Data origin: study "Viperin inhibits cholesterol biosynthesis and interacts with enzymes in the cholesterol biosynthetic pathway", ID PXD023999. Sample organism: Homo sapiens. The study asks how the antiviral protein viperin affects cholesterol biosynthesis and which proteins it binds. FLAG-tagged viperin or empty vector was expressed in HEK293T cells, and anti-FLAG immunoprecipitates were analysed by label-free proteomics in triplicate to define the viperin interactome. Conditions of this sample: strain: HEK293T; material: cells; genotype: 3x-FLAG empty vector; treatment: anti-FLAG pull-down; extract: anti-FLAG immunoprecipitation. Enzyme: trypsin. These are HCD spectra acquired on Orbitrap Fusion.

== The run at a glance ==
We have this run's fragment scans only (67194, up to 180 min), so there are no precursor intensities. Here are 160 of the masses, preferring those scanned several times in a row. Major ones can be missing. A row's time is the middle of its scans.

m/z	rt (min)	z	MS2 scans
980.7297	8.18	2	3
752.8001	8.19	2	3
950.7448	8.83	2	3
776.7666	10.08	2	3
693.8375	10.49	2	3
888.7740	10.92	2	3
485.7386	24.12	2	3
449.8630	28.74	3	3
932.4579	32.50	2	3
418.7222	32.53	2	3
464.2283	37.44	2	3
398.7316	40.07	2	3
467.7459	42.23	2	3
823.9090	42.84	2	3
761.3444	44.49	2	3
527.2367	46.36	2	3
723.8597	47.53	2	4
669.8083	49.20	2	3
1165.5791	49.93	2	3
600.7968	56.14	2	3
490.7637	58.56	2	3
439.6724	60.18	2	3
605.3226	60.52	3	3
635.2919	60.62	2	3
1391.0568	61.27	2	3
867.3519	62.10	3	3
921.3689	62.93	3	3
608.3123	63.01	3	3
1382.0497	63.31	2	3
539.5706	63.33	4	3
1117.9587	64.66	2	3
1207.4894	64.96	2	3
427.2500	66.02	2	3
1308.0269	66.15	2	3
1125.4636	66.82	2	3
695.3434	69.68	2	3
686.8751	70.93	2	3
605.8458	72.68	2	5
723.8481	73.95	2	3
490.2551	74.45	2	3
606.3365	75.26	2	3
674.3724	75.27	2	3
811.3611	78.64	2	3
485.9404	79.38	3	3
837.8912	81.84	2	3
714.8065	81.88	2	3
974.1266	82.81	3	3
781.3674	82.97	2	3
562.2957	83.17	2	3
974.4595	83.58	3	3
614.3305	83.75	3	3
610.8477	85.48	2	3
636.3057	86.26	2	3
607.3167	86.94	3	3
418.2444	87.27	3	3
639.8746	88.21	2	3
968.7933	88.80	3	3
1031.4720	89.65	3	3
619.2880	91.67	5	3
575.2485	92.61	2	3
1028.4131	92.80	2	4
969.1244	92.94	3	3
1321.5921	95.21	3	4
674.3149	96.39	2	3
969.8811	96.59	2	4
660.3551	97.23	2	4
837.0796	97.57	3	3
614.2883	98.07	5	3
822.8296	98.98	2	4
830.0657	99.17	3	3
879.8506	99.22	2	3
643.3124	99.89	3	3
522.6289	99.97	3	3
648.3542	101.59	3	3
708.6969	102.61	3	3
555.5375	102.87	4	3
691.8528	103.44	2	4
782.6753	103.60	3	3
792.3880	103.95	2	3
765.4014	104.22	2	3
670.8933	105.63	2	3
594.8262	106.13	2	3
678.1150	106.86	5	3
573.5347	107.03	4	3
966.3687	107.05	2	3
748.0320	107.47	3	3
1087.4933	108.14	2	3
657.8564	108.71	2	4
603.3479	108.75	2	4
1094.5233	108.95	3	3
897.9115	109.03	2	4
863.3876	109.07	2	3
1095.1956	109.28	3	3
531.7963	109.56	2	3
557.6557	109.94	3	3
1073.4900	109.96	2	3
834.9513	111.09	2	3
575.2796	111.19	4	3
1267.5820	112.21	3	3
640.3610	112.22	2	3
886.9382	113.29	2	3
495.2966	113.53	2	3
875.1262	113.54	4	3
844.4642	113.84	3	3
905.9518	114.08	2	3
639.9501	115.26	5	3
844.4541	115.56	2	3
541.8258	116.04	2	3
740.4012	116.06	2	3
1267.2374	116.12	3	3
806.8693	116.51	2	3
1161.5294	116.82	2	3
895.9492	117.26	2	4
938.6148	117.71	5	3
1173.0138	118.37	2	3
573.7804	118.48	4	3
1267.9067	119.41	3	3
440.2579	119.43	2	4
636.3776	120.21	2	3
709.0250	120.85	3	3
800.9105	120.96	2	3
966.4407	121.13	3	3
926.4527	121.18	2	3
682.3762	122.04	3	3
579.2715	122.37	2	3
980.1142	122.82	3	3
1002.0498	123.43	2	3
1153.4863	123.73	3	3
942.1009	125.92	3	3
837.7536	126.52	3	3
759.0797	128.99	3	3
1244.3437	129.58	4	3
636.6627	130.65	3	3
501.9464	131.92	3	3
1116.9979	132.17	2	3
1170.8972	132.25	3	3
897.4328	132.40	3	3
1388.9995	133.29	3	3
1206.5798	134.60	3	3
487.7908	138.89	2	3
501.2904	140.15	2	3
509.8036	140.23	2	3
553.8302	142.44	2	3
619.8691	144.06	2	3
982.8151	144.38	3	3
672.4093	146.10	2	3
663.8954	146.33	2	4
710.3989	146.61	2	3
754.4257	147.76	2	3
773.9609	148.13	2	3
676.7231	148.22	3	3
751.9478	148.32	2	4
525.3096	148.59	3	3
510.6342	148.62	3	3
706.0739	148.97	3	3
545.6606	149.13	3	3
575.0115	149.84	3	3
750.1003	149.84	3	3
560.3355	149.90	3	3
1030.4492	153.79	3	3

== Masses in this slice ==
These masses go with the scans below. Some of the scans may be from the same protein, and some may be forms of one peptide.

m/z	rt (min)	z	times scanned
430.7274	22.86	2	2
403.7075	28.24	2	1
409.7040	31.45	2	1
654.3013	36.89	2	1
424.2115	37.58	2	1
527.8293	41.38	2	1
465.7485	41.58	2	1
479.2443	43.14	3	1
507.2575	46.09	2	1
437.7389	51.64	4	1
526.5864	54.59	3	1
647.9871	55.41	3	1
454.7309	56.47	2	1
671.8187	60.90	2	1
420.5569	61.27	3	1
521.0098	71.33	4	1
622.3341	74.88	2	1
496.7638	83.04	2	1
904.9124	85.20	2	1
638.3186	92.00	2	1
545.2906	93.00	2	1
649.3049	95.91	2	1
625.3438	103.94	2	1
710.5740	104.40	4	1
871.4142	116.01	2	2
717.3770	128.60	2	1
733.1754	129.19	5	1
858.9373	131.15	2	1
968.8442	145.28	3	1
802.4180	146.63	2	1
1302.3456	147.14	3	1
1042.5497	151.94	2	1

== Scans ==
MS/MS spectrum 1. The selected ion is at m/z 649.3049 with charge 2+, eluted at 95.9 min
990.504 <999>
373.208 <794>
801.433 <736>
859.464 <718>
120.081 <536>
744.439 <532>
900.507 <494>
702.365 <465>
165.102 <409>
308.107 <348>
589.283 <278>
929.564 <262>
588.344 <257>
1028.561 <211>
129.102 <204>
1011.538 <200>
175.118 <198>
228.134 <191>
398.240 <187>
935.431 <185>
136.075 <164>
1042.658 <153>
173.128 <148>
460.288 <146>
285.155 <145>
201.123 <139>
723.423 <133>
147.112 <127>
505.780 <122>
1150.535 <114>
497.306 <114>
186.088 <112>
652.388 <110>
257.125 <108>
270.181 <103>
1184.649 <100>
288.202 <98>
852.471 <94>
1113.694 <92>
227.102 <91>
Annotated peaks: 175.118 y1 +R, 288.202 y2 +L, 460.288 y4 +TA, 588.344 y5 +Q, 744.439 y7 +GV, 859.464 y8 +D, 990.504 y9 +M, 1150.535 y10 +C(+57.02), 308.107 b2 +FC(+57.02), 285.155 internal GVQ, 120.081 imm(F)
ID: FC(+57.02)MDGVQTALR (confidence 0.99)

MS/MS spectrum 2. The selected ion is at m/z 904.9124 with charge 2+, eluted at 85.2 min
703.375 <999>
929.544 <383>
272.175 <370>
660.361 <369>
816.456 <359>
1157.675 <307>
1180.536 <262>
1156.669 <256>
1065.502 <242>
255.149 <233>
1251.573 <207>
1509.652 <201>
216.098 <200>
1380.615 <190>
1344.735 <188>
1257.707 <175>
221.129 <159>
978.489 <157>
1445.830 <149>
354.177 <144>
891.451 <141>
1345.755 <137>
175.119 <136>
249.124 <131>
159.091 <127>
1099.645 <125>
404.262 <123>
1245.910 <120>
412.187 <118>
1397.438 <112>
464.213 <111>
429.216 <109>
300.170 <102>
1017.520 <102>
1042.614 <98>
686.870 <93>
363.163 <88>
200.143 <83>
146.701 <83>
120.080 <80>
Annotated peaks: 660.361 y6, 891.451 y9 +SGS, 978.489 y10 +S, 1065.502 y11 +S, 1180.536 y12 +D, 1251.573 y13 +A, 1380.615 y14 +E, 1509.652 y15 +E, 300.170 b2 +WL, 429.216 b3 +E, 272.175 a2, 159.091 imm(W)
ID: WLEEADSSSGSPTSIDK (confidence 0.99)

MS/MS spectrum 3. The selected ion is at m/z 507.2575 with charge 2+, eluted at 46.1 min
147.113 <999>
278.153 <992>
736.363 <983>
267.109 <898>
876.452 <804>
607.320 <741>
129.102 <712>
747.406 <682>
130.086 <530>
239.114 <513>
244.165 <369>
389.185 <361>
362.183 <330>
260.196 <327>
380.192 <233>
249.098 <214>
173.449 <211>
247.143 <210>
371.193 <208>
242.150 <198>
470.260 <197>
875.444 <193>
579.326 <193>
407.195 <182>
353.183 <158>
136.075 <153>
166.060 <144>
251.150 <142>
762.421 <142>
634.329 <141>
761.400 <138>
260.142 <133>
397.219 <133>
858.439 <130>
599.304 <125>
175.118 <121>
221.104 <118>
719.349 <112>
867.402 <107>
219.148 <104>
Annotated peaks: 147.113 y1 +K, 278.153 y2 +M, 407.195 y3 +E, 634.329 y5 +QV, 747.406 y6 +L, 876.452 y7 +E, 267.109 b2 +HE, 380.192 b3 +L, 607.320 b5 +QV, 736.363 b6 +E, 867.402 b7 +M, 129.102 y1-H2O, 130.086 y1-NH3, 260.142 y2-H2O, 389.185 y3-H2O, 858.439 y7-H2O, 249.098 b2-H2O, 362.183 b3-H2O, 239.114 a2, 579.326 a5, 242.150 internal LQ, 353.183 internal ELQ-H2O, 371.193 internal ELQ, 470.260 internal ELQV
ID: HELQVEMK (confidence 0.99)

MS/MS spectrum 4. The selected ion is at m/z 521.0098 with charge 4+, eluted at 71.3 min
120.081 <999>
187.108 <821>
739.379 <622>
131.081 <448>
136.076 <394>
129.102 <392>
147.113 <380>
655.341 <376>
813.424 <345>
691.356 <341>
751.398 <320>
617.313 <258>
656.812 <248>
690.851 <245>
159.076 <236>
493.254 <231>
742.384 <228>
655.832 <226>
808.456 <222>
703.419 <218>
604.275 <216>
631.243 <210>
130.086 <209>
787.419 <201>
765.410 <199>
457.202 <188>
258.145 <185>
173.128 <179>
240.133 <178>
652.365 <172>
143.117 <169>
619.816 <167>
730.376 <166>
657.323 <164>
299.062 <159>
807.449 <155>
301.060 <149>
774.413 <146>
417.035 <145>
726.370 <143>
Annotated peaks: 147.113 y1 +K, 765.410 y6, 619.816 y10²⁺, 655.341 y11²⁺ +A, 690.851 y12²⁺ +A, 739.379 y13²⁺ +P, 493.254 y13³⁺, 457.202 b4, 604.275 b5 +F, 129.102 y1-H2O, 130.086 y1-NH3, 258.145 y2-H2O, 730.376 y13-H2O²⁺, 187.108 a2, 240.133 internal PAA, 120.081 imm(F), 691.356 y12²⁺ 13C
ID: DVQNFPAATDEKDKFVEK (confidence 0.90)

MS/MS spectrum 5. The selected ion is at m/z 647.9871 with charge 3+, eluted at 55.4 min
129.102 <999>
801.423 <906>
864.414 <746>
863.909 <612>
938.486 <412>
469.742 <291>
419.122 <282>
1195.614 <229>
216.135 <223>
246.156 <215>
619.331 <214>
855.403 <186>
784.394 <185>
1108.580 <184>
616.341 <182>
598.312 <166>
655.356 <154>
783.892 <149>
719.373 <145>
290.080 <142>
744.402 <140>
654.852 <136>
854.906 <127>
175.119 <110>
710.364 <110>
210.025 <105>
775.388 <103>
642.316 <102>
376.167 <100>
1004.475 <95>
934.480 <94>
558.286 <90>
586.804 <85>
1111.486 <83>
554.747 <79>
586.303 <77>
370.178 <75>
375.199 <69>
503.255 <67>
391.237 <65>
Annotated peaks: 175.119 y1 +R, 246.156 y2 +A, 375.199 y3 +E, 503.255 y4 +Q, 616.341 y5 +L, 744.402 y6 +Q, 801.423 y7 +G, 938.486 y8 +H, 469.742 y8²⁺, 1108.580 y10 +GL, 1195.614 y11 +S, 598.312 y11²⁺, 654.852 y12²⁺ +L, 719.373 y13²⁺ +E, 783.892 y14²⁺ +E, 863.909 y15²⁺ +C(+57.02), 216.135 b2 +SK, 376.167 b3 +C(+57.02), 1004.475 b9, 784.394 b14²⁺, 710.364 y13-H2O²⁺, 854.906 y15-H2O²⁺, 855.403 y15-NH3²⁺, 775.388 b14-H2O²⁺, 642.316 precursor-NH3³⁺, 290.080 internal C(+57.02)E, 419.122 internal C(+57.02)EE, 655.356 y12²⁺ 13C, 864.414 y15²⁺ 13C
ID: SKC(+57.02)EELSGLHGQLQEAR (confidence 0.99)

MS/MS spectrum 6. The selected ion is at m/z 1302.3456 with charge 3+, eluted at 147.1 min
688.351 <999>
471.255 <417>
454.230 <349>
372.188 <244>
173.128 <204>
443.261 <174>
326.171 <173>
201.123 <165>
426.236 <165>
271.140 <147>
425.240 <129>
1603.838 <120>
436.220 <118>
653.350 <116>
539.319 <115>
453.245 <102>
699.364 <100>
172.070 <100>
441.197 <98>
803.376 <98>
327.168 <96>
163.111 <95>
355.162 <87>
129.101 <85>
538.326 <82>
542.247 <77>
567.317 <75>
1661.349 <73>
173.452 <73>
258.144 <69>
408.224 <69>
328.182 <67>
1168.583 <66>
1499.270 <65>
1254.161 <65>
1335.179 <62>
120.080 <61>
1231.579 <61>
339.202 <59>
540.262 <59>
Annotated peaks: 688.351 y6, 803.376 y7 +D, 1231.579 y11, 1168.583 y21²⁺, 1335.179 y24²⁺ +YGI, 1603.838 y29²⁺, 1661.349 y30²⁺ +D, 201.123 b2 +SL, 258.144 b3 +G, 372.188 b4 +N, 471.255 b5 +V, 699.364 b7 +ID, 129.101 y1-H2O, 355.162 b4-NH3, 453.245 b5-H2O, 454.230 b5-NH3, 567.317 b6-NH3, 173.128 a2, 443.261 a5, 172.070 internal GN, 271.140 internal GNV, 326.171 internal IDP, 425.240 internal VIDP, 441.197 internal DPLD, 538.326 internal PLDVI, 542.247 internal PSEVE
ID: SLGNVIDPLDVIYGISLQGLHN(+0.98)QLLNSNLDPSEVEK (confidence 0.65); SLGNVIDPLDVIYGISLQGLHNQ(+0.98)LLNSNLDPSEVEK (confidence 0.10); SLGNVIDPLDVIYGISLQ(+0.98)GLHNQLLNSNLDPSEVEK (confidence 0.10)
Positional isomers that this scan does not fully resolve.

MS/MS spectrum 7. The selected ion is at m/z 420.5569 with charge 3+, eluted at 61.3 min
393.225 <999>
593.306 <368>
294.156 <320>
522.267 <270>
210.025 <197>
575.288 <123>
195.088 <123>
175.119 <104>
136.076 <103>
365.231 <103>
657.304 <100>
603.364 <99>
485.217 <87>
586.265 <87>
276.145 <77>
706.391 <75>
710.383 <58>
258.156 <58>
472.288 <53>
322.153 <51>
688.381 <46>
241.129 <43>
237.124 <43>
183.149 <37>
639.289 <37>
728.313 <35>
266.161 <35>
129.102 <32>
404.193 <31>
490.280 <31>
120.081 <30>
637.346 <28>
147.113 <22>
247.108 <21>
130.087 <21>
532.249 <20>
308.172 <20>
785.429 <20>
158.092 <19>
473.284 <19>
Annotated peaks: 175.119 y1 +R, 322.153 y2 +M(+15.99), 485.217 y3 +Y, 586.265 y4 +T, 657.304 y5 +A, 195.088 b2 +HG, 294.156 b3 +V, 393.225 b4 +V, 490.280 b5 +P, 603.364 b6 +L, 158.092 y1-NH3, 258.156 y2-CH4SO, 522.267 y4-CH4SO, 593.306 y5-CH4SO, 639.289 y5-H2O, 706.391 y6-CH4SO, 276.145 b3-H2O, 266.161 a3, 365.231 a4, 136.076 imm(Y)
ID: HGVVPLATYM(+15.99)R (confidence 0.99)

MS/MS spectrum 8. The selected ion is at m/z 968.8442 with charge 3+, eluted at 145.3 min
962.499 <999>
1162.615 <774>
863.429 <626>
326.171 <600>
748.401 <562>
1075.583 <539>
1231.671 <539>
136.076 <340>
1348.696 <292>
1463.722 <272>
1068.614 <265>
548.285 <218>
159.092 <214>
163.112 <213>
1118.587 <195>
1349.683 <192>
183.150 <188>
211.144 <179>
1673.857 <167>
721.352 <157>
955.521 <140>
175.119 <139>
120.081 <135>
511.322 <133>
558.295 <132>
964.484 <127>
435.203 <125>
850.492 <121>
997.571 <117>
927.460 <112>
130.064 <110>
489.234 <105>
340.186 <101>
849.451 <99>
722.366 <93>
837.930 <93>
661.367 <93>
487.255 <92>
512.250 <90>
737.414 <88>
Annotated peaks: 175.119 y1 +R, 435.203 y3 +ME, 548.285 y4 +L, 661.367 y5 +I, 748.401 y6 +S, 863.429 y7 +D, 962.499 y8 +V, 1075.583 y9 +I, 1162.615 y10 +S, 1348.696 y11 +W, 1463.722 y12 +D, 1673.857 y14 +PL, 211.144 b2 +IP, 511.322 b5 +TAK, 737.414 b7 +PE, 997.571 b9 +LF, 1068.614 b10 +A, 1231.671 b11 +Y, 183.150 a2, 326.171 internal PLD, 340.186 internal PEL, 487.255 internal PELF, 489.234 internal YPLD, 512.250 internal PLDW, 558.295 internal PELFA, 721.352 internal PELFAY, 120.081 imm(F), 136.076 imm(Y), 159.092 imm(W)
ID: IPTAKPELFAYPLDWSIVDSILMER (confidence 0.99)

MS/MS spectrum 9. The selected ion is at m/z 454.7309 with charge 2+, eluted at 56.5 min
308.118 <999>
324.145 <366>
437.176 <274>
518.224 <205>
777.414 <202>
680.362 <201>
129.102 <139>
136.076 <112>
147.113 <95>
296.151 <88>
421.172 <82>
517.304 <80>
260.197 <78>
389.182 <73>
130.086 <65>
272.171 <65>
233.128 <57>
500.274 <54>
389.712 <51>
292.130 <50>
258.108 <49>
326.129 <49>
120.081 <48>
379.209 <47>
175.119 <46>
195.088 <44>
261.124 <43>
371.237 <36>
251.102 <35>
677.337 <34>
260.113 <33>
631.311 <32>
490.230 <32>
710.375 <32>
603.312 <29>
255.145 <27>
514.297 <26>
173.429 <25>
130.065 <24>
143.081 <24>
Annotated peaks: 147.113 y1 +K, 260.197 y2 +I, 517.304 y4 +QE, 680.362 y5 +Y, 777.414 y6 +P, 129.102 y1-H2O, 130.086 y1-NH3, 500.274 y4-NH3, 389.182 internal PYQ, 421.172 internal YQE, 518.224 internal PYQE, 631.311 internal PYQEI, 136.076 imm(Y)
ID: MPYQEIK (confidence 0.99)

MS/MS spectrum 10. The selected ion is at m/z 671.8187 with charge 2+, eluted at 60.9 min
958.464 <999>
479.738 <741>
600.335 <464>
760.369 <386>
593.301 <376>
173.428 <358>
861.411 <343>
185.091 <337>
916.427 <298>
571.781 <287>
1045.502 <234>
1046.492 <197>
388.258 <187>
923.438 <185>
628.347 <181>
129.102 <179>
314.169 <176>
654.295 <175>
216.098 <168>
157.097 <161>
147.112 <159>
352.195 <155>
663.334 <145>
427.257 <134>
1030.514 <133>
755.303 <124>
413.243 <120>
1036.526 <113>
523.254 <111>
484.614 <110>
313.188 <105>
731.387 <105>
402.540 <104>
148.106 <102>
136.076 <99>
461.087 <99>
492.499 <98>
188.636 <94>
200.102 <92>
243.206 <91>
Annotated peaks: 147.112 y1 +K, 388.258 y4 +LGA, 600.335 y6 +PD, 760.369 y7 +C(+57.02), 861.411 y8 +T, 958.464 y9 +P, 479.738 y9²⁺, 1045.502 y10 +S, 523.254 y10²⁺, 571.781 y11²⁺ +P, 129.102 y1-H2O, 157.097 internal PS-CO, 185.091 internal PS
ID: EAPSPTC(+57.02)PDLGAK (confidence 0.99)

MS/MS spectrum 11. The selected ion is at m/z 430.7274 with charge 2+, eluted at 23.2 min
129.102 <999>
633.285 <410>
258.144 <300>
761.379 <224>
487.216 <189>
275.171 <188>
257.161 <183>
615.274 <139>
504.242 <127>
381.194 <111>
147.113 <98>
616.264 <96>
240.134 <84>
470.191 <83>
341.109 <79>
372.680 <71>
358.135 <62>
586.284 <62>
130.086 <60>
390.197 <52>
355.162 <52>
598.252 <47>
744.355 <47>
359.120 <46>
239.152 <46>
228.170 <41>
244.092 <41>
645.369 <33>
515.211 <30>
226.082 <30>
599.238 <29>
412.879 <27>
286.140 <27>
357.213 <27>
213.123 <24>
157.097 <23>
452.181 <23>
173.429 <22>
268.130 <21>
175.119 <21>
Annotated peaks: 147.113 y1 +K, 275.171 y2 +Q, 390.197 y3 +D, 504.242 y4 +N, 633.285 y5 +E, 761.379 y6 +K, 381.194 y6²⁺, 228.170 b2 +VK, 357.213 b3 +E, 586.284 b5 +ND, 129.102 y1-H2O, 130.086 y1-NH3, 257.161 y2-H2O, 258.144 y2-NH3, 487.216 y4-NH3, 615.274 y5-H2O, 616.264 y5-NH3, 744.355 y6-NH3, 372.680 y6-NH3²⁺, 226.082 internal EN-H2O, 244.092 internal EN, 341.109 internal END-H2O, 358.135 internal NDQ, 359.120 internal END
ID: VKENDQK (confidence 0.99)

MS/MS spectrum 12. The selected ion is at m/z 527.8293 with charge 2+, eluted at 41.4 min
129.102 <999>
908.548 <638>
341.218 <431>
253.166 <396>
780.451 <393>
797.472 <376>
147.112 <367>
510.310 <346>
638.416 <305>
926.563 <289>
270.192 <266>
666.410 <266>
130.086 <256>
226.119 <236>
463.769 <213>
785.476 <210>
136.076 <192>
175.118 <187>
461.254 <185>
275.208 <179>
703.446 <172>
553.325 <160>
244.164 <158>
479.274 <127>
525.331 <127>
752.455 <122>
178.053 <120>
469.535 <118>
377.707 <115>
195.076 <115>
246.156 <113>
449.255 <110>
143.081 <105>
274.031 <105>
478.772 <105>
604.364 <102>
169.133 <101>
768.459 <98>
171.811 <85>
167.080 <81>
Annotated peaks: 147.112 y1 +K, 275.208 y2 +K, 270.192 b2 +IR, 553.325 b4 +PW, 666.410 b5 +I, 780.451 b6 +N, 908.548 b7 +K, 129.102 y1-H2O, 130.086 y1-NH3, 253.166 b2-NH3, 525.331 a4, 638.416 a5, 752.455 a6
ID: IRPWINKK (confidence 0.99)

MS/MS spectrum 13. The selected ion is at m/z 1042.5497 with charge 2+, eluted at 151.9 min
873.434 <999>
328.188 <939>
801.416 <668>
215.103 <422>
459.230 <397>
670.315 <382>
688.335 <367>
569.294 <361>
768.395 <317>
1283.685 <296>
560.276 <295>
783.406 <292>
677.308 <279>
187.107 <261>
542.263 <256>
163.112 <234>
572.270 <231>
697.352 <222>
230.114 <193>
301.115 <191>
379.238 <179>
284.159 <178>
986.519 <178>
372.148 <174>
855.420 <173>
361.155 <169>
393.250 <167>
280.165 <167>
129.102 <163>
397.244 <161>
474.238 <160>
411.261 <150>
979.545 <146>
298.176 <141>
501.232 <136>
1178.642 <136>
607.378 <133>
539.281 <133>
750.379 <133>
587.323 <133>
Annotated peaks: 569.294 y5, 688.335 b6, 801.416 b7 +L, 1283.685 b12, 129.102 y1-H2O, 670.315 b6-H2O, 783.406 b7-H2O, 280.165 internal LPS-H2O, 298.176 internal LPS
ID: QLGELM(+15.99)LPSQGLKTSAYTK at M+3 (confidence 0.35); QLGELM(+15.99)LPSQ(+0.98)GLKTSAYTK at M+2 (confidence 0.20)
The extra dalton could be deamidation or an isotope peak.

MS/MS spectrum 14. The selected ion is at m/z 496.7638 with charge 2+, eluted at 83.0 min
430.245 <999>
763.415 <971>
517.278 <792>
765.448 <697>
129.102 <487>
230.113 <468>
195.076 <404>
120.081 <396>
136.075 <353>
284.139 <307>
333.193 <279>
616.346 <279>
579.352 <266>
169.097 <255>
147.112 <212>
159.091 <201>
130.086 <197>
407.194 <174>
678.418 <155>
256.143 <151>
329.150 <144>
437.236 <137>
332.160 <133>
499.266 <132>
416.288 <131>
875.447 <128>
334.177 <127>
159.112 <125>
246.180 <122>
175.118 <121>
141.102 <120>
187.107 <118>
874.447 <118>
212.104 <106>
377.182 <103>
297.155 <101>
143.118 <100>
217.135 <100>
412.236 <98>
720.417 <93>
Annotated peaks: 147.112 y1 +K, 333.193 y2 +W, 430.245 y3 +P, 517.278 y4 +S, 616.346 y5 +V, 763.415 y6 +F, 230.113 b2 +TQ, 377.182 b3 +F, 129.102 y1-H2O, 130.086 y1-NH3, 412.236 y3-H2O, 499.266 y4-H2O, 874.447 y7-NH3, 437.236 y7-H2O²⁺, 212.104 b2-H2O, 159.112 internal VS-CO, 169.097 internal VS-H2O, 187.107 internal VS, 256.143 internal PW-CO, 284.139 internal PW, 334.177 internal FVS, 120.081 imm(F), 159.091 imm(W), 875.447 y7-NH3 13C
ID: TQFVSPWK (confidence 0.99)

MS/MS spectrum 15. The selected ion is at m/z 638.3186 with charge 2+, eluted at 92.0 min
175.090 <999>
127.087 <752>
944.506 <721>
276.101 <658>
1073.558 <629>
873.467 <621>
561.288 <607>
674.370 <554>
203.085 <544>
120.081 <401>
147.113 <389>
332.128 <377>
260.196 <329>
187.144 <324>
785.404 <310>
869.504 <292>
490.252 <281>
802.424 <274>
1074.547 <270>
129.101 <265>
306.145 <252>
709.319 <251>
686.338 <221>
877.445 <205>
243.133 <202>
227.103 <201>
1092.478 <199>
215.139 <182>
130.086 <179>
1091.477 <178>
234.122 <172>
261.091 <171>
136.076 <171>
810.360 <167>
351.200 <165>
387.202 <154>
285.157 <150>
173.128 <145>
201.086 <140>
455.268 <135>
Annotated peaks: 147.113 y1 +K, 260.196 y2 +L, 490.252 y4 +DD, 561.288 y5 +A, 674.370 y6 +L, 802.424 y7 +Q, 873.467 y8 +A, 944.506 y9 +A, 1073.558 y10 +E, 203.085 b2 +AM, 332.128 b3 +E, 129.101 y1-H2O, 130.086 y1-NH3, 785.404 y7-NH3, 175.090 a2, 201.086 internal EA, 261.091 internal ME
ID: AMEAAQLADDLK (confidence 0.99)

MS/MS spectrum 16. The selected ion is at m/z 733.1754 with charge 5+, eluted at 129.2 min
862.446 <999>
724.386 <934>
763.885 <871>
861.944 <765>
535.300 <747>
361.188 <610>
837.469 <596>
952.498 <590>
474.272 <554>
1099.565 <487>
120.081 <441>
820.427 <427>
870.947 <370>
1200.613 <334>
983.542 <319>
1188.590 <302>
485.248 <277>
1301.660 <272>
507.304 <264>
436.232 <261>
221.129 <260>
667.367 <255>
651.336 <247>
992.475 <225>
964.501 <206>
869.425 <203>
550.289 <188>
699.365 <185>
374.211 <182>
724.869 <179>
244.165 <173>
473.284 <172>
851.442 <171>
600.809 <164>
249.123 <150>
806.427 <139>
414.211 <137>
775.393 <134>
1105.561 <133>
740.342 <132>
Annotated peaks: 374.211 y3 +QAR, 473.284 y4 +V, 667.367 y6 +GH, 724.386 y7 +G, 837.469 y8 +L, 952.498 y9 +D, 1099.565 y10 +F, 550.289 y10²⁺, 1200.613 y11 +T, 600.809 y11²⁺, 1301.660 y12 +T, 651.336 y12²⁺, 724.869 y13²⁺ +F, 775.393 y14²⁺ +T, 869.425 y16²⁺ +GM, 436.232 b4, 535.300 b5 +V, 983.542 b9, 699.365 b13²⁺, 763.885 b14²⁺ +E, 820.427 b15²⁺ +L, 870.947 b16²⁺ +T, 1188.590 y22-H2O²⁺, 861.944 b16-H2O²⁺, 862.446 b16-NH3²⁺, 507.304 a5, 221.129 internal TF-CO, 249.123 internal TF, 120.081 imm(F)
ID: LGQHVPTLHPTSEELTIAGMTFTTFDLGGHVQAR (confidence 0.99)

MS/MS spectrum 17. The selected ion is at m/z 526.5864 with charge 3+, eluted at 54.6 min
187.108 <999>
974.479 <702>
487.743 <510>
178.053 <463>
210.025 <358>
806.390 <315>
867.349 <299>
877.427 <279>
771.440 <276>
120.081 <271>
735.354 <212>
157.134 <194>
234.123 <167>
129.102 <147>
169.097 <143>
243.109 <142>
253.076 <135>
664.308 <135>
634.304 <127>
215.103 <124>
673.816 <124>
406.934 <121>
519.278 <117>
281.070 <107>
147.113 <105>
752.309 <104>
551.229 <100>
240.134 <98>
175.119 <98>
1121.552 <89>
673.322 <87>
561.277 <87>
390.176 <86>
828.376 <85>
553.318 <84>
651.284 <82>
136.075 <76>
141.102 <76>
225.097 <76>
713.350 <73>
Annotated peaks: 147.113 y1 +K, 519.278 y4 +EKD, 634.304 y5 +D, 735.354 y6 +T, 806.390 y7 +A, 877.427 y8 +A, 974.479 y9 +P, 487.743 y9²⁺, 1121.552 y10 +F, 561.277 y10²⁺, 215.103 b2 +DV, 129.102 y1-H2O, 673.322 y12-H2O²⁺, 673.816 y12-NH3²⁺, 187.108 a2, 141.102 internal PA-CO, 169.097 internal PA, 240.134 internal PAA, 243.109 internal QN, 390.176 internal QNF, 120.081 imm(F)
ID: DVQNFPAATDEKDK (confidence 0.99)

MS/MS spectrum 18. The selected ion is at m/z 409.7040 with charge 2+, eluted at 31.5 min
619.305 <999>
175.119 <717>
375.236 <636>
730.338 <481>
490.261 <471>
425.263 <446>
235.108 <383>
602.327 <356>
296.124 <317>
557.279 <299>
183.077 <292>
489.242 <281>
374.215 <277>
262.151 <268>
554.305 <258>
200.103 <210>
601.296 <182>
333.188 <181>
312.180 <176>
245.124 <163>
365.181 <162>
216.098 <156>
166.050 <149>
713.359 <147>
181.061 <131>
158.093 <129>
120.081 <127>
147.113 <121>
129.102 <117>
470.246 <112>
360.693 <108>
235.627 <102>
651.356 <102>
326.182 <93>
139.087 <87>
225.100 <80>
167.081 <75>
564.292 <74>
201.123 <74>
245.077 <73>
Annotated peaks: 175.119 y1 +R, 262.151 y2 +S, 375.236 y3 +I, 490.261 y4 +D, 619.305 y5 +E, 200.103 b2 +AQ, 158.093 y1-NH3, 245.124 y2-NH3, 601.296 y5-H2O, 730.338 y6-NH3, 365.181 y6-H2O²⁺, 183.077 b2-NH3, 201.123 internal IS, 245.077 internal ED
ID: AQEDISR (confidence 0.99)

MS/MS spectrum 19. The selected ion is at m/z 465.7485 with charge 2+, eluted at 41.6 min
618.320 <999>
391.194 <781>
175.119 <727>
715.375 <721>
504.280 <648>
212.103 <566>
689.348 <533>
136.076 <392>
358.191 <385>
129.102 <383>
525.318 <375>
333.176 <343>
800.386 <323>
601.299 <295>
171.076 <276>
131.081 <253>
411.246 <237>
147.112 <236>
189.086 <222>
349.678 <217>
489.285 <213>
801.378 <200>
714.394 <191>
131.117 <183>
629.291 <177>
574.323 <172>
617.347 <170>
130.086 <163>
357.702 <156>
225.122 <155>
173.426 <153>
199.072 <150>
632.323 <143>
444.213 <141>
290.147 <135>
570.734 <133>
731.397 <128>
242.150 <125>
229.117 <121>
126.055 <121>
Annotated peaks: 147.112 y1 +K, 333.176 y3 +GE, 574.323 y5 +LQ, 689.348 y6 +D, 242.150 b2 +LQ, 129.102 y1-H2O, 130.086 y1-NH3, 444.213 y4-NH3, 800.386 y7-NH3, 225.122 b2-NH3
ID: LQDLQGEK (confidence 0.98)
Looks chimeric with: ESPNITDR [z=2] - 175.119 y1, 290.147 y2, 391.194 y3, 504.280 y4, 618.320 y5, 715.375 y6

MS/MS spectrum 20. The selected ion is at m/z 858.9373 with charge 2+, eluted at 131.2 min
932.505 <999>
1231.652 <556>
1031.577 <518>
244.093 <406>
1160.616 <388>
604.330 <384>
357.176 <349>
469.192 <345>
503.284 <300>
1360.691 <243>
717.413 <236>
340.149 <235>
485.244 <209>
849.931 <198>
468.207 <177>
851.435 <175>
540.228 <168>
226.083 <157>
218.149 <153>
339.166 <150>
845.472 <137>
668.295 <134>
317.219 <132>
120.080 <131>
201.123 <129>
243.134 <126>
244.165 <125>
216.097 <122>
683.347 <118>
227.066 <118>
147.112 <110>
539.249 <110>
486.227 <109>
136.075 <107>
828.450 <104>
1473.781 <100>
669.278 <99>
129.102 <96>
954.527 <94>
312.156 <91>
Annotated peaks: 147.112 y1 +K, 218.149 y2 +A, 317.219 y3 +V, 503.284 y5 +GE, 604.330 y6 +T, 717.413 y7 +L, 845.472 y8 +Q, 932.505 y9 +S, 1031.577 y10 +V, 1160.616 y11 +E, 1231.652 y12 +A, 1360.691 y13 +E, 1473.781 y14 +L, 244.093 b2 +QD, 357.176 b3 +L, 129.102 y1-H2O, 201.123 y2-NH3, 828.450 y8-NH3, 226.083 b2-H2O, 227.066 b2-NH3, 339.166 b3-H2O, 340.149 b3-NH3, 468.207 b4-H2O, 469.192 b4-NH3, 539.249 b5-H2O, 540.228 b5-NH3, 668.295 b6-H2O, 669.278 b6-NH3, 216.097 a2, 849.931 precursor-H2O²⁺, 243.134 internal LE
ID: QDLEAEVSQLTGEVAK (confidence 0.99)

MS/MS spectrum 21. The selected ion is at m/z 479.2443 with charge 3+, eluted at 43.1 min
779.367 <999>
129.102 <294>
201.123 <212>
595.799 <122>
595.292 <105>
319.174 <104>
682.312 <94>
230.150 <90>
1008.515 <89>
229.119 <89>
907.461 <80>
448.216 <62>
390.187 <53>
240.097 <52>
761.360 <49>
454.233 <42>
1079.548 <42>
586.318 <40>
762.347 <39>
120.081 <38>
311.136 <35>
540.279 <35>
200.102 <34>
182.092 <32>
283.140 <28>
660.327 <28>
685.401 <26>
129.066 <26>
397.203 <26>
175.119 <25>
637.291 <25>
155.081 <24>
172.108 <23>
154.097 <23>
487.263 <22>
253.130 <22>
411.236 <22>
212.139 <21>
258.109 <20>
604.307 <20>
Annotated peaks: 175.119 y1 +R, 319.174 y3 +SG, 448.216 y4 +E, 595.292 y5 +F, 682.312 y6 +S, 779.367 y7 +P, 390.187 y7²⁺, 907.461 y8 +K, 454.233 y8²⁺, 1008.515 y9 +T, 1079.548 y10 +A, 540.279 y10²⁺, 604.307 y11²⁺ +Q, 229.119 b2 +VE, 761.360 y7-H2O, 762.347 y7-NH3, 595.799 y11-NH3²⁺, 660.327 y12-NH3²⁺, 201.123 a2, 172.108 internal QA-CO, 200.102 internal QA, 212.139 internal TK-H2O, 230.150 internal TK, 240.097 internal EQ-H2O, 258.109 internal EQ, 120.081 imm(F)
ID: VEQATKPSFESGR (confidence 0.99)

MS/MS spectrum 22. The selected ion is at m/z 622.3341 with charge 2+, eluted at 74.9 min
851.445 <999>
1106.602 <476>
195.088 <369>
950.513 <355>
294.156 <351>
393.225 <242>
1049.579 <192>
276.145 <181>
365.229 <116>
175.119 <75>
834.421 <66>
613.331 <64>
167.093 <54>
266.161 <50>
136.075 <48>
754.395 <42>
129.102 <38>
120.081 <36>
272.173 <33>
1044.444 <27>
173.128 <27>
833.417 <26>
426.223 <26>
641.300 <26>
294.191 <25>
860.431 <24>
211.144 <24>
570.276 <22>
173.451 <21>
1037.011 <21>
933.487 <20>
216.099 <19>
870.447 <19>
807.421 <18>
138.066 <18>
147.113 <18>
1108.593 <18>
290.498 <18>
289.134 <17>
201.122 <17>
Compared with scan 7, the neutral mass is about 16.00 Da lighter. Recurring here: scan 7's b2, b3, b4 and y1. Shifted by that mass: scan 7's y4 to 570.276.
Annotated peaks: 175.119 y1 +R, 570.276 y4 +TYM, 754.395 y6 +LA, 851.445 y7 +P, 426.223 y7²⁺, 950.513 y8 +V, 1049.579 y9 +V, 1106.602 y10 +G, 195.088 b2 +HG, 294.156 b3 +V, 393.225 b4 +V, 289.134 y2-NH3, 834.421 y7-NH3, 933.487 y8-NH3, 276.145 b3-H2O, 167.093 a2, 266.161 a3, 365.229 a4, 613.331 precursor-H2O²⁺, 211.144 internal PL, 136.075 imm(Y)
ID: HGVVPLATYMR (confidence 0.99)

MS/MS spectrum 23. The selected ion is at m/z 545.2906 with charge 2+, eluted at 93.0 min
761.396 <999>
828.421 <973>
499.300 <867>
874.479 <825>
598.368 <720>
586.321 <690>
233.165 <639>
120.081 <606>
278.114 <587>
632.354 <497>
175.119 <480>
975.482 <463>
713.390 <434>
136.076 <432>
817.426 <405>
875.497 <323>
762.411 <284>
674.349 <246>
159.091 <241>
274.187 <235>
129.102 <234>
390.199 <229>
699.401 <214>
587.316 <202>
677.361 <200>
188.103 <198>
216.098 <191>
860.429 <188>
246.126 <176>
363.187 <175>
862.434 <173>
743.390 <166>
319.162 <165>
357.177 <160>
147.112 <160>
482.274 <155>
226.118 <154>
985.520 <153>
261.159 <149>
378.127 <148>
Annotated peaks: 175.119 y1 +R, 274.187 y2 +V, 632.354 y5 +NML, 761.396 y6 +E, 874.479 y7 +L, 216.098 b2 +NT, 743.390 y6-H2O, 188.103 a2, 357.177 internal LEN
ID: NTLENMLVR (confidence 0.95)
Looks chimeric with: LFDDVPQVR [z=2] - 261.159 b2, 499.300 y4, 598.368 y5, 713.390 y6, 828.421 y7, 975.482 y8

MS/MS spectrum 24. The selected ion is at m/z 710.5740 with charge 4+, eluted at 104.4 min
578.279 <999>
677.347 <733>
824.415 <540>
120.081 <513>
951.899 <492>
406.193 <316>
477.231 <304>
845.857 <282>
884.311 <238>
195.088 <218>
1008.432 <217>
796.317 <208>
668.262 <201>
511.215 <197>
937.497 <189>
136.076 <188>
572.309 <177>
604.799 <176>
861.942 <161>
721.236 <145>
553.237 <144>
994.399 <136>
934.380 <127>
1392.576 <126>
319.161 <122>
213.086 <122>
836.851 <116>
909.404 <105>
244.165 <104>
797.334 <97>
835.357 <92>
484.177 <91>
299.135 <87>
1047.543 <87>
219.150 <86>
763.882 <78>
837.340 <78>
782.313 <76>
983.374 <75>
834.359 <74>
Annotated peaks: 319.161 y3 +GDK, 406.193 y4 +S, 477.231 y5 +A, 578.279 y6 +T, 677.347 y7 +V, 824.415 y8 +F, 937.497 y9 +L, 195.088 b2 +GH, 553.237 b6, 668.262 b7 +D, 796.317 b8 +Q, 909.404 b9 +L, 1392.576 b12 +C(+57.02)WH, 845.857 b15²⁺ +PSN, 951.899 b17²⁺ +PD, 1008.432 b18²⁺ +L, 836.851 b15-H2O²⁺, 837.340 b15-NH3²⁺, 213.086 internal PD, 299.135 internal PSN, 484.177 internal C(+57.02)WH, 511.215 internal PSNPD, 572.309 internal PDLFV, 120.081 imm(F)
ID: GHGDSVDQLC(+57.02)WHPSNPDLFVTASGDK (confidence 0.99)

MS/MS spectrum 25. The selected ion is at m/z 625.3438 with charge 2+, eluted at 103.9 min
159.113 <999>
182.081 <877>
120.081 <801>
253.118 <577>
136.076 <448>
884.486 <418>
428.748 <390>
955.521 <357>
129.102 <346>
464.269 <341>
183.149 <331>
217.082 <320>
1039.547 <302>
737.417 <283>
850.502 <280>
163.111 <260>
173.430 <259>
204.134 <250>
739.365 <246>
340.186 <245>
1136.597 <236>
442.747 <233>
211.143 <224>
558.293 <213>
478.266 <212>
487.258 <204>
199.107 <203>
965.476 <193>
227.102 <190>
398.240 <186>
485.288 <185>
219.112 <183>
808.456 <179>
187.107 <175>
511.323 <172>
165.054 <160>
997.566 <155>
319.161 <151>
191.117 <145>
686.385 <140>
Against scan 8, this peptide measures about 1654.84 Da lighter. Shared peaks include that scan's b2, b5, b7 and b9.
Annotated peaks: 182.081 y1 +Y, 253.118 y2 +A, 739.365 y6, 1039.547 y9 +TAK, 1136.597 y10 +P, 211.143 b2 +IP, 511.323 b5 +TAK, 737.417 b7 +PE, 850.502 b8 +L, 997.566 b9 +F, 183.149 a2, 191.117 internal FA-CO, 199.107 internal PT, 219.112 internal FA, 227.102 internal PE, 340.186 internal PEL, 398.240 internal PTAK, 487.258 internal PELF, 558.293 internal PELFA, 120.081 imm(F), 136.076 imm(Y)
ID: IPTAKPELFAY (confidence 0.99)

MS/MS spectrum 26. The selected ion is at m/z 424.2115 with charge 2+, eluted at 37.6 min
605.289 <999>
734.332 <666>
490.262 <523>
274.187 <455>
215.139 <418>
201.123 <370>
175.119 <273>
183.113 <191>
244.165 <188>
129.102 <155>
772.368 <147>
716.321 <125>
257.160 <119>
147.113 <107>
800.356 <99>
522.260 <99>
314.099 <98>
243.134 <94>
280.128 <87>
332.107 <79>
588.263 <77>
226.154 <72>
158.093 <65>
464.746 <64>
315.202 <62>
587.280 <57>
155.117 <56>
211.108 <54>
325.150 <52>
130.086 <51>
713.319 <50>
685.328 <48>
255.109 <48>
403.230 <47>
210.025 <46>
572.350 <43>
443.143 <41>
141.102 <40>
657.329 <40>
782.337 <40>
Annotated peaks: 175.119 y1 +R, 274.187 y2 +V, 403.230 y3 +E, 490.262 y4 +S, 605.289 y5 +D, 734.332 y6 +E, 243.134 b2 +LE, 158.093 y1-NH3, 257.160 y2-NH3, 587.280 y5-H2O, 588.263 y5-NH3, 716.321 y6-H2O, 215.139 a2, 314.099 internal EDS-H2O, 332.107 internal EDS
ID: LEDSEVR (confidence 0.99)

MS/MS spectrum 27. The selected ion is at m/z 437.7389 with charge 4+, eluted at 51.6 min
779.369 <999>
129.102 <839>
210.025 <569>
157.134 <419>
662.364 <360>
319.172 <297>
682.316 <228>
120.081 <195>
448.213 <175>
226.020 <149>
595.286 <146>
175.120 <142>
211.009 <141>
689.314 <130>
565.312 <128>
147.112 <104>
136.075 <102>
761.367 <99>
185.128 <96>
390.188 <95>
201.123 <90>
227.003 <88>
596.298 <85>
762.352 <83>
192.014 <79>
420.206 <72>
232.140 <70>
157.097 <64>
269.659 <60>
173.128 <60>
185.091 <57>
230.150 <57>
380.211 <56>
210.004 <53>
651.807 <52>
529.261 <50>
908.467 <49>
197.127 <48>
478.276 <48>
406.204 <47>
Relative to scan 21, this peptide measures about 312.22 Da heavier. Recurring here: scan 21's y1, y3, y4, y5, y6, y7 and y7²⁺.
Annotated peaks: 175.120 y1 +R, 232.140 y2 +G, 319.172 y3 +S, 448.213 y4 +E, 595.286 y5 +F, 682.316 y6 +S, 779.369 y7 +P, 390.188 y7²⁺, 185.128 b2 +AI, 761.367 y7-H2O, 762.352 y7-NH3, 157.134 a2, 157.097 internal PS-CO, 185.091 internal PS, 230.150 internal TK, 120.081 imm(F)
ID: AIKVEQATKPSFESGR (confidence 0.99)

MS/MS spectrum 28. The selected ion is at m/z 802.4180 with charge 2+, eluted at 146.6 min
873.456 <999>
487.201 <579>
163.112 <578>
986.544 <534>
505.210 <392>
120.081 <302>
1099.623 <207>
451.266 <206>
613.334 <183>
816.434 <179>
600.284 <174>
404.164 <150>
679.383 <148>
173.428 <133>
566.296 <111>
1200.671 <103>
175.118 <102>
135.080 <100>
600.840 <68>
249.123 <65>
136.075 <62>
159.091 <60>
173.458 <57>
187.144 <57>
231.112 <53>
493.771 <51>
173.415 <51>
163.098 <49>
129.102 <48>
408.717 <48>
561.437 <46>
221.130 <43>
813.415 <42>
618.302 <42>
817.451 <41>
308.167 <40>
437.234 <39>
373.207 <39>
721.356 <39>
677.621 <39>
Annotated peaks: 175.118 y1 +R, 373.207 y6²⁺, 873.456 y7 +Q, 437.234 y7²⁺, 986.544 y8 +L, 493.771 y8²⁺, 1099.623 y9 +L, 505.210 b4, 618.302 b5 +L, 487.201 b4-H2O, 600.284 b5-H2O
ID: EHTHLLQSNQQLR (confidence 0.90)

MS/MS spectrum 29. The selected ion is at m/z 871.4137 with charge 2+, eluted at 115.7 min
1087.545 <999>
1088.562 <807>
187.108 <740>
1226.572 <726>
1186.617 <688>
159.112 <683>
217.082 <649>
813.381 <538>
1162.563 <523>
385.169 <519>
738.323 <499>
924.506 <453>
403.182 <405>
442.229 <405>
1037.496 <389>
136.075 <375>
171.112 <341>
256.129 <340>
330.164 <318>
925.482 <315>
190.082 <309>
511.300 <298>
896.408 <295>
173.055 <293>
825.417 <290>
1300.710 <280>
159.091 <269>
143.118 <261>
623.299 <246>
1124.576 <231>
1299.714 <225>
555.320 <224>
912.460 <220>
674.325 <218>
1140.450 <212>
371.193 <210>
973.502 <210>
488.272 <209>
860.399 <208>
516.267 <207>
Annotated peaks: 190.082 y2 +NG, 1226.572 y10, 187.108 b2 +SV, 403.182 b4 +SE, 516.267 b5 +L, 173.055 y2-NH3, 1162.563 y10-CH4SO, 256.129 b3-H2O, 385.169 b4-H2O, 159.112 a2, 488.272 a5, 330.164 internal SEL, 623.299 internal PIM(+15.99)HQ, 738.323 internal PIM(+15.99)HQD, 159.091 imm(W)
ID: SVSELPIM(+15.99)HQDWLNG (confidence 0.70); SVSELPIMHQDW(+15.99)LNG (confidence 0.10)
Positional isomers that this scan does not fully resolve.

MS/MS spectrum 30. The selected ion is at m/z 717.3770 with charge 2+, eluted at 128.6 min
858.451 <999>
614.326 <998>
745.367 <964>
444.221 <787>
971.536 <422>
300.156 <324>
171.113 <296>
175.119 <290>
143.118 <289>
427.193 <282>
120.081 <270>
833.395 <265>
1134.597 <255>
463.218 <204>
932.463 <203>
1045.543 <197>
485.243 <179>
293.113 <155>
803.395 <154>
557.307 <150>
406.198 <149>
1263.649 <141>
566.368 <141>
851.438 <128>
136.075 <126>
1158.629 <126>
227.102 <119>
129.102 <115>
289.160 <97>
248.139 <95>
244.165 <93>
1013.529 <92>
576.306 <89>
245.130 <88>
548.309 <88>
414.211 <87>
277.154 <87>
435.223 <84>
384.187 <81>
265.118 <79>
Annotated peaks: 175.119 y1 +R, 444.221 y4 +PGD, 557.307 y5 +I, 614.326 y6 +G, 745.367 y7 +M, 858.451 y8 +L, 971.536 y9 +L, 1134.597 y10 +Y, 1263.649 y11 +E, 171.113 b2 +AV, 300.156 b3 +E, 463.218 b4 +Y, 576.306 b5 +L, 427.193 y4-NH3, 143.118 a2, 435.223 a4, 548.309 a5, 265.118 internal EY-CO, 277.154 internal YL, 293.113 internal EY, 406.198 internal EYL, 136.075 imm(Y)
ID: AVEYLLMGIPGDR (confidence 0.99)

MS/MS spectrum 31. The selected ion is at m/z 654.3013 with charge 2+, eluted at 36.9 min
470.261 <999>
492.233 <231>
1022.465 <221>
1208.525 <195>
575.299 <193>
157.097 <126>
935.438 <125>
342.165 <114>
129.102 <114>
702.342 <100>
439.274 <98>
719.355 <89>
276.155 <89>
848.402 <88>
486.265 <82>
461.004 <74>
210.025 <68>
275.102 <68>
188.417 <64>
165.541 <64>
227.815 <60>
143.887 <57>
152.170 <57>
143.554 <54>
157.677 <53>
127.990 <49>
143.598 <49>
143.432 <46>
Annotated peaks: 276.155 y2 +EK, 492.233 y4 +SE, 719.355 y6 +QV, 848.402 y7 +E, 935.438 y8 +S, 1022.465 y9 +S, 1208.525 y11 +GE, 157.097 b2 +VG, 702.342 y6-NH3, 129.102 a2
ID: VGESSEQVSEEK (confidence 0.99)

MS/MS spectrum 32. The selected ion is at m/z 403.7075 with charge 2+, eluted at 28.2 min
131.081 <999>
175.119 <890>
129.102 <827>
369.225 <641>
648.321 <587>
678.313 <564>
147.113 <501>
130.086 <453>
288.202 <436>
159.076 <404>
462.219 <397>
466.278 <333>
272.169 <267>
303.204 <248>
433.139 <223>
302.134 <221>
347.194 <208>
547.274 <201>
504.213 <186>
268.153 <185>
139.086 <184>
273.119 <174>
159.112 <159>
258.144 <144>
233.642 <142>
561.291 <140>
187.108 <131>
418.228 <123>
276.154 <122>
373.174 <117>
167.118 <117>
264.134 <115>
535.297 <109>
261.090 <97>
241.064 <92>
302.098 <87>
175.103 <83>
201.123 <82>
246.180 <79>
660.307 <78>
Annotated peaks: 147.113 y1 +K, 276.154 y2 +E, 347.194 y3 +A, 418.228 y4 +A, 678.313 y6 +EM, 258.144 b2 +KE, 660.307 b6, 129.102 y1-H2O, 130.086 y1-NH3
ID: KEMAAEK (confidence 0.99)

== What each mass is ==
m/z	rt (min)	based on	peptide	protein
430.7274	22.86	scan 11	VKENDQK	RPL21
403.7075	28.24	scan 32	KEMAAEK	RRBP1
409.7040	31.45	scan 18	AQEDISR	RNF20 (or a close relative)
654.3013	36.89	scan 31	VGESSEQVSEEK	ZEB1
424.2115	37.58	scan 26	LEDSEVR	CCAR2
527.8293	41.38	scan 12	IRPWINKK	RBM25
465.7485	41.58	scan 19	LQDLQGEK	DIAPH1
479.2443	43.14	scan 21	VEQATKPSFESGR	RBMX
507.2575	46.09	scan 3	HELQVEMK	DIAPH1
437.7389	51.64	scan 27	AIKVEQATKPSFESGR	RBMX
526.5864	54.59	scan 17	DVQNFPAATDEKDK	DIAPH1
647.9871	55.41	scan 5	SKC(+57.02)EELSGLHGQLQEAR	RRBP1
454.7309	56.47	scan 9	MPYQEIK	DIAPH1
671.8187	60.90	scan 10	EAPSPTC(+57.02)PDLGAK	CBX4
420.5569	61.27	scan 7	HGVVPLATYM(+15.99)R	RPL21
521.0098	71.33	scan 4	DVQNFPAATDEKDKFVEK	DIAPH1
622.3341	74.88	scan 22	HGVVPLATYMR	RPL21
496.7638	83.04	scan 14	TQFVSPWK	AP3B1
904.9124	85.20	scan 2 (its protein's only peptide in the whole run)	WLEEADSSSGSPTSIDK	POU3F2 (rests on one peptide)
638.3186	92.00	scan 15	AMEAAQLADDLK	RNF20
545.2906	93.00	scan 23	NTLENMLVR	ZMYM2
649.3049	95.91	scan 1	FC(+57.02)MDGVQTALR	COG4
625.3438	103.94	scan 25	IPTAKPELFAY	RBM25
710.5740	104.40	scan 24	GHGDSVDQLC(+57.02)WHPSNPDLFVTASGDK	THOC3
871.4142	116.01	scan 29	SVSELPIM(+15.99)HQDWLNG (uncertain)	-
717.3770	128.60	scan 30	AVEYLLMGIPGDR	RAD23B
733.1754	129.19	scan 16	LGQHVPTLHPTSEELTIAGMTFTTFDLGGHVQAR	SAR1B
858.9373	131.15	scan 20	QDLEAEVSQLTGEVAK	DIAPH1
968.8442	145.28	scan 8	IPTAKPELFAYPLDWSIVDSILMER	RBM25
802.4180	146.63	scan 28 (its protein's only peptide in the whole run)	EHTHLLQSNQQLR	CEP164 (rests on one peptide)
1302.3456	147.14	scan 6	SLGNVIDPLDVIYGISLQGLHN(+0.98)QLLNSNLDPSEVEK (site uncertain)	VARS1
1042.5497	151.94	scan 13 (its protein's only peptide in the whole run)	QLGELM(+15.99)LPSQGLKTSAYTK at M+3 (only a guess)	CEP164, if the peptide is right (rests on one peptide)

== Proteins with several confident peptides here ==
- Scans 3, 4, 9, 17, 19 and 20: 6 peptides of Protein diaphanous homolog 1 (DIAPH1, O60610). These scans cover residues 496-503, 513-520, 535-550, 869-875 and 1072-1089 of its 1272 residues.
- Scans 5 and 32: 2 peptides of Ribosome-binding protein 1 (RRBP1, Q9P2E9). These scans cover residues 728-734 and 931-947 of its 1410 residues.
- Scans 7, 11 and 22: 2 peptides of Large ribosomal subunit protein eL21 (RPL21, P46778). These scans cover residues 22-32 and 109-115 of its 160 residues.
- Scans 8, 12 and 25: 3 peptides of RNA-binding protein 25 (RBM25, P49756). These scans cover residues 745-769 and 771-778 of its 843 residues.
- Scans 15 and 18: 2 peptides of E3 ubiquitin-protein ligase BRE1A (RNF20, Q5VTR2). These scans cover residues 837-848 and 882-888 of its 975 residues. 1 of the peptides could also come from a close relative.
- Scans 21 and 27: 2 peptides of RNA-binding motif protein, X chromosome (RBMX, P38159). These scans cover residues 78-93 of its 391 residues.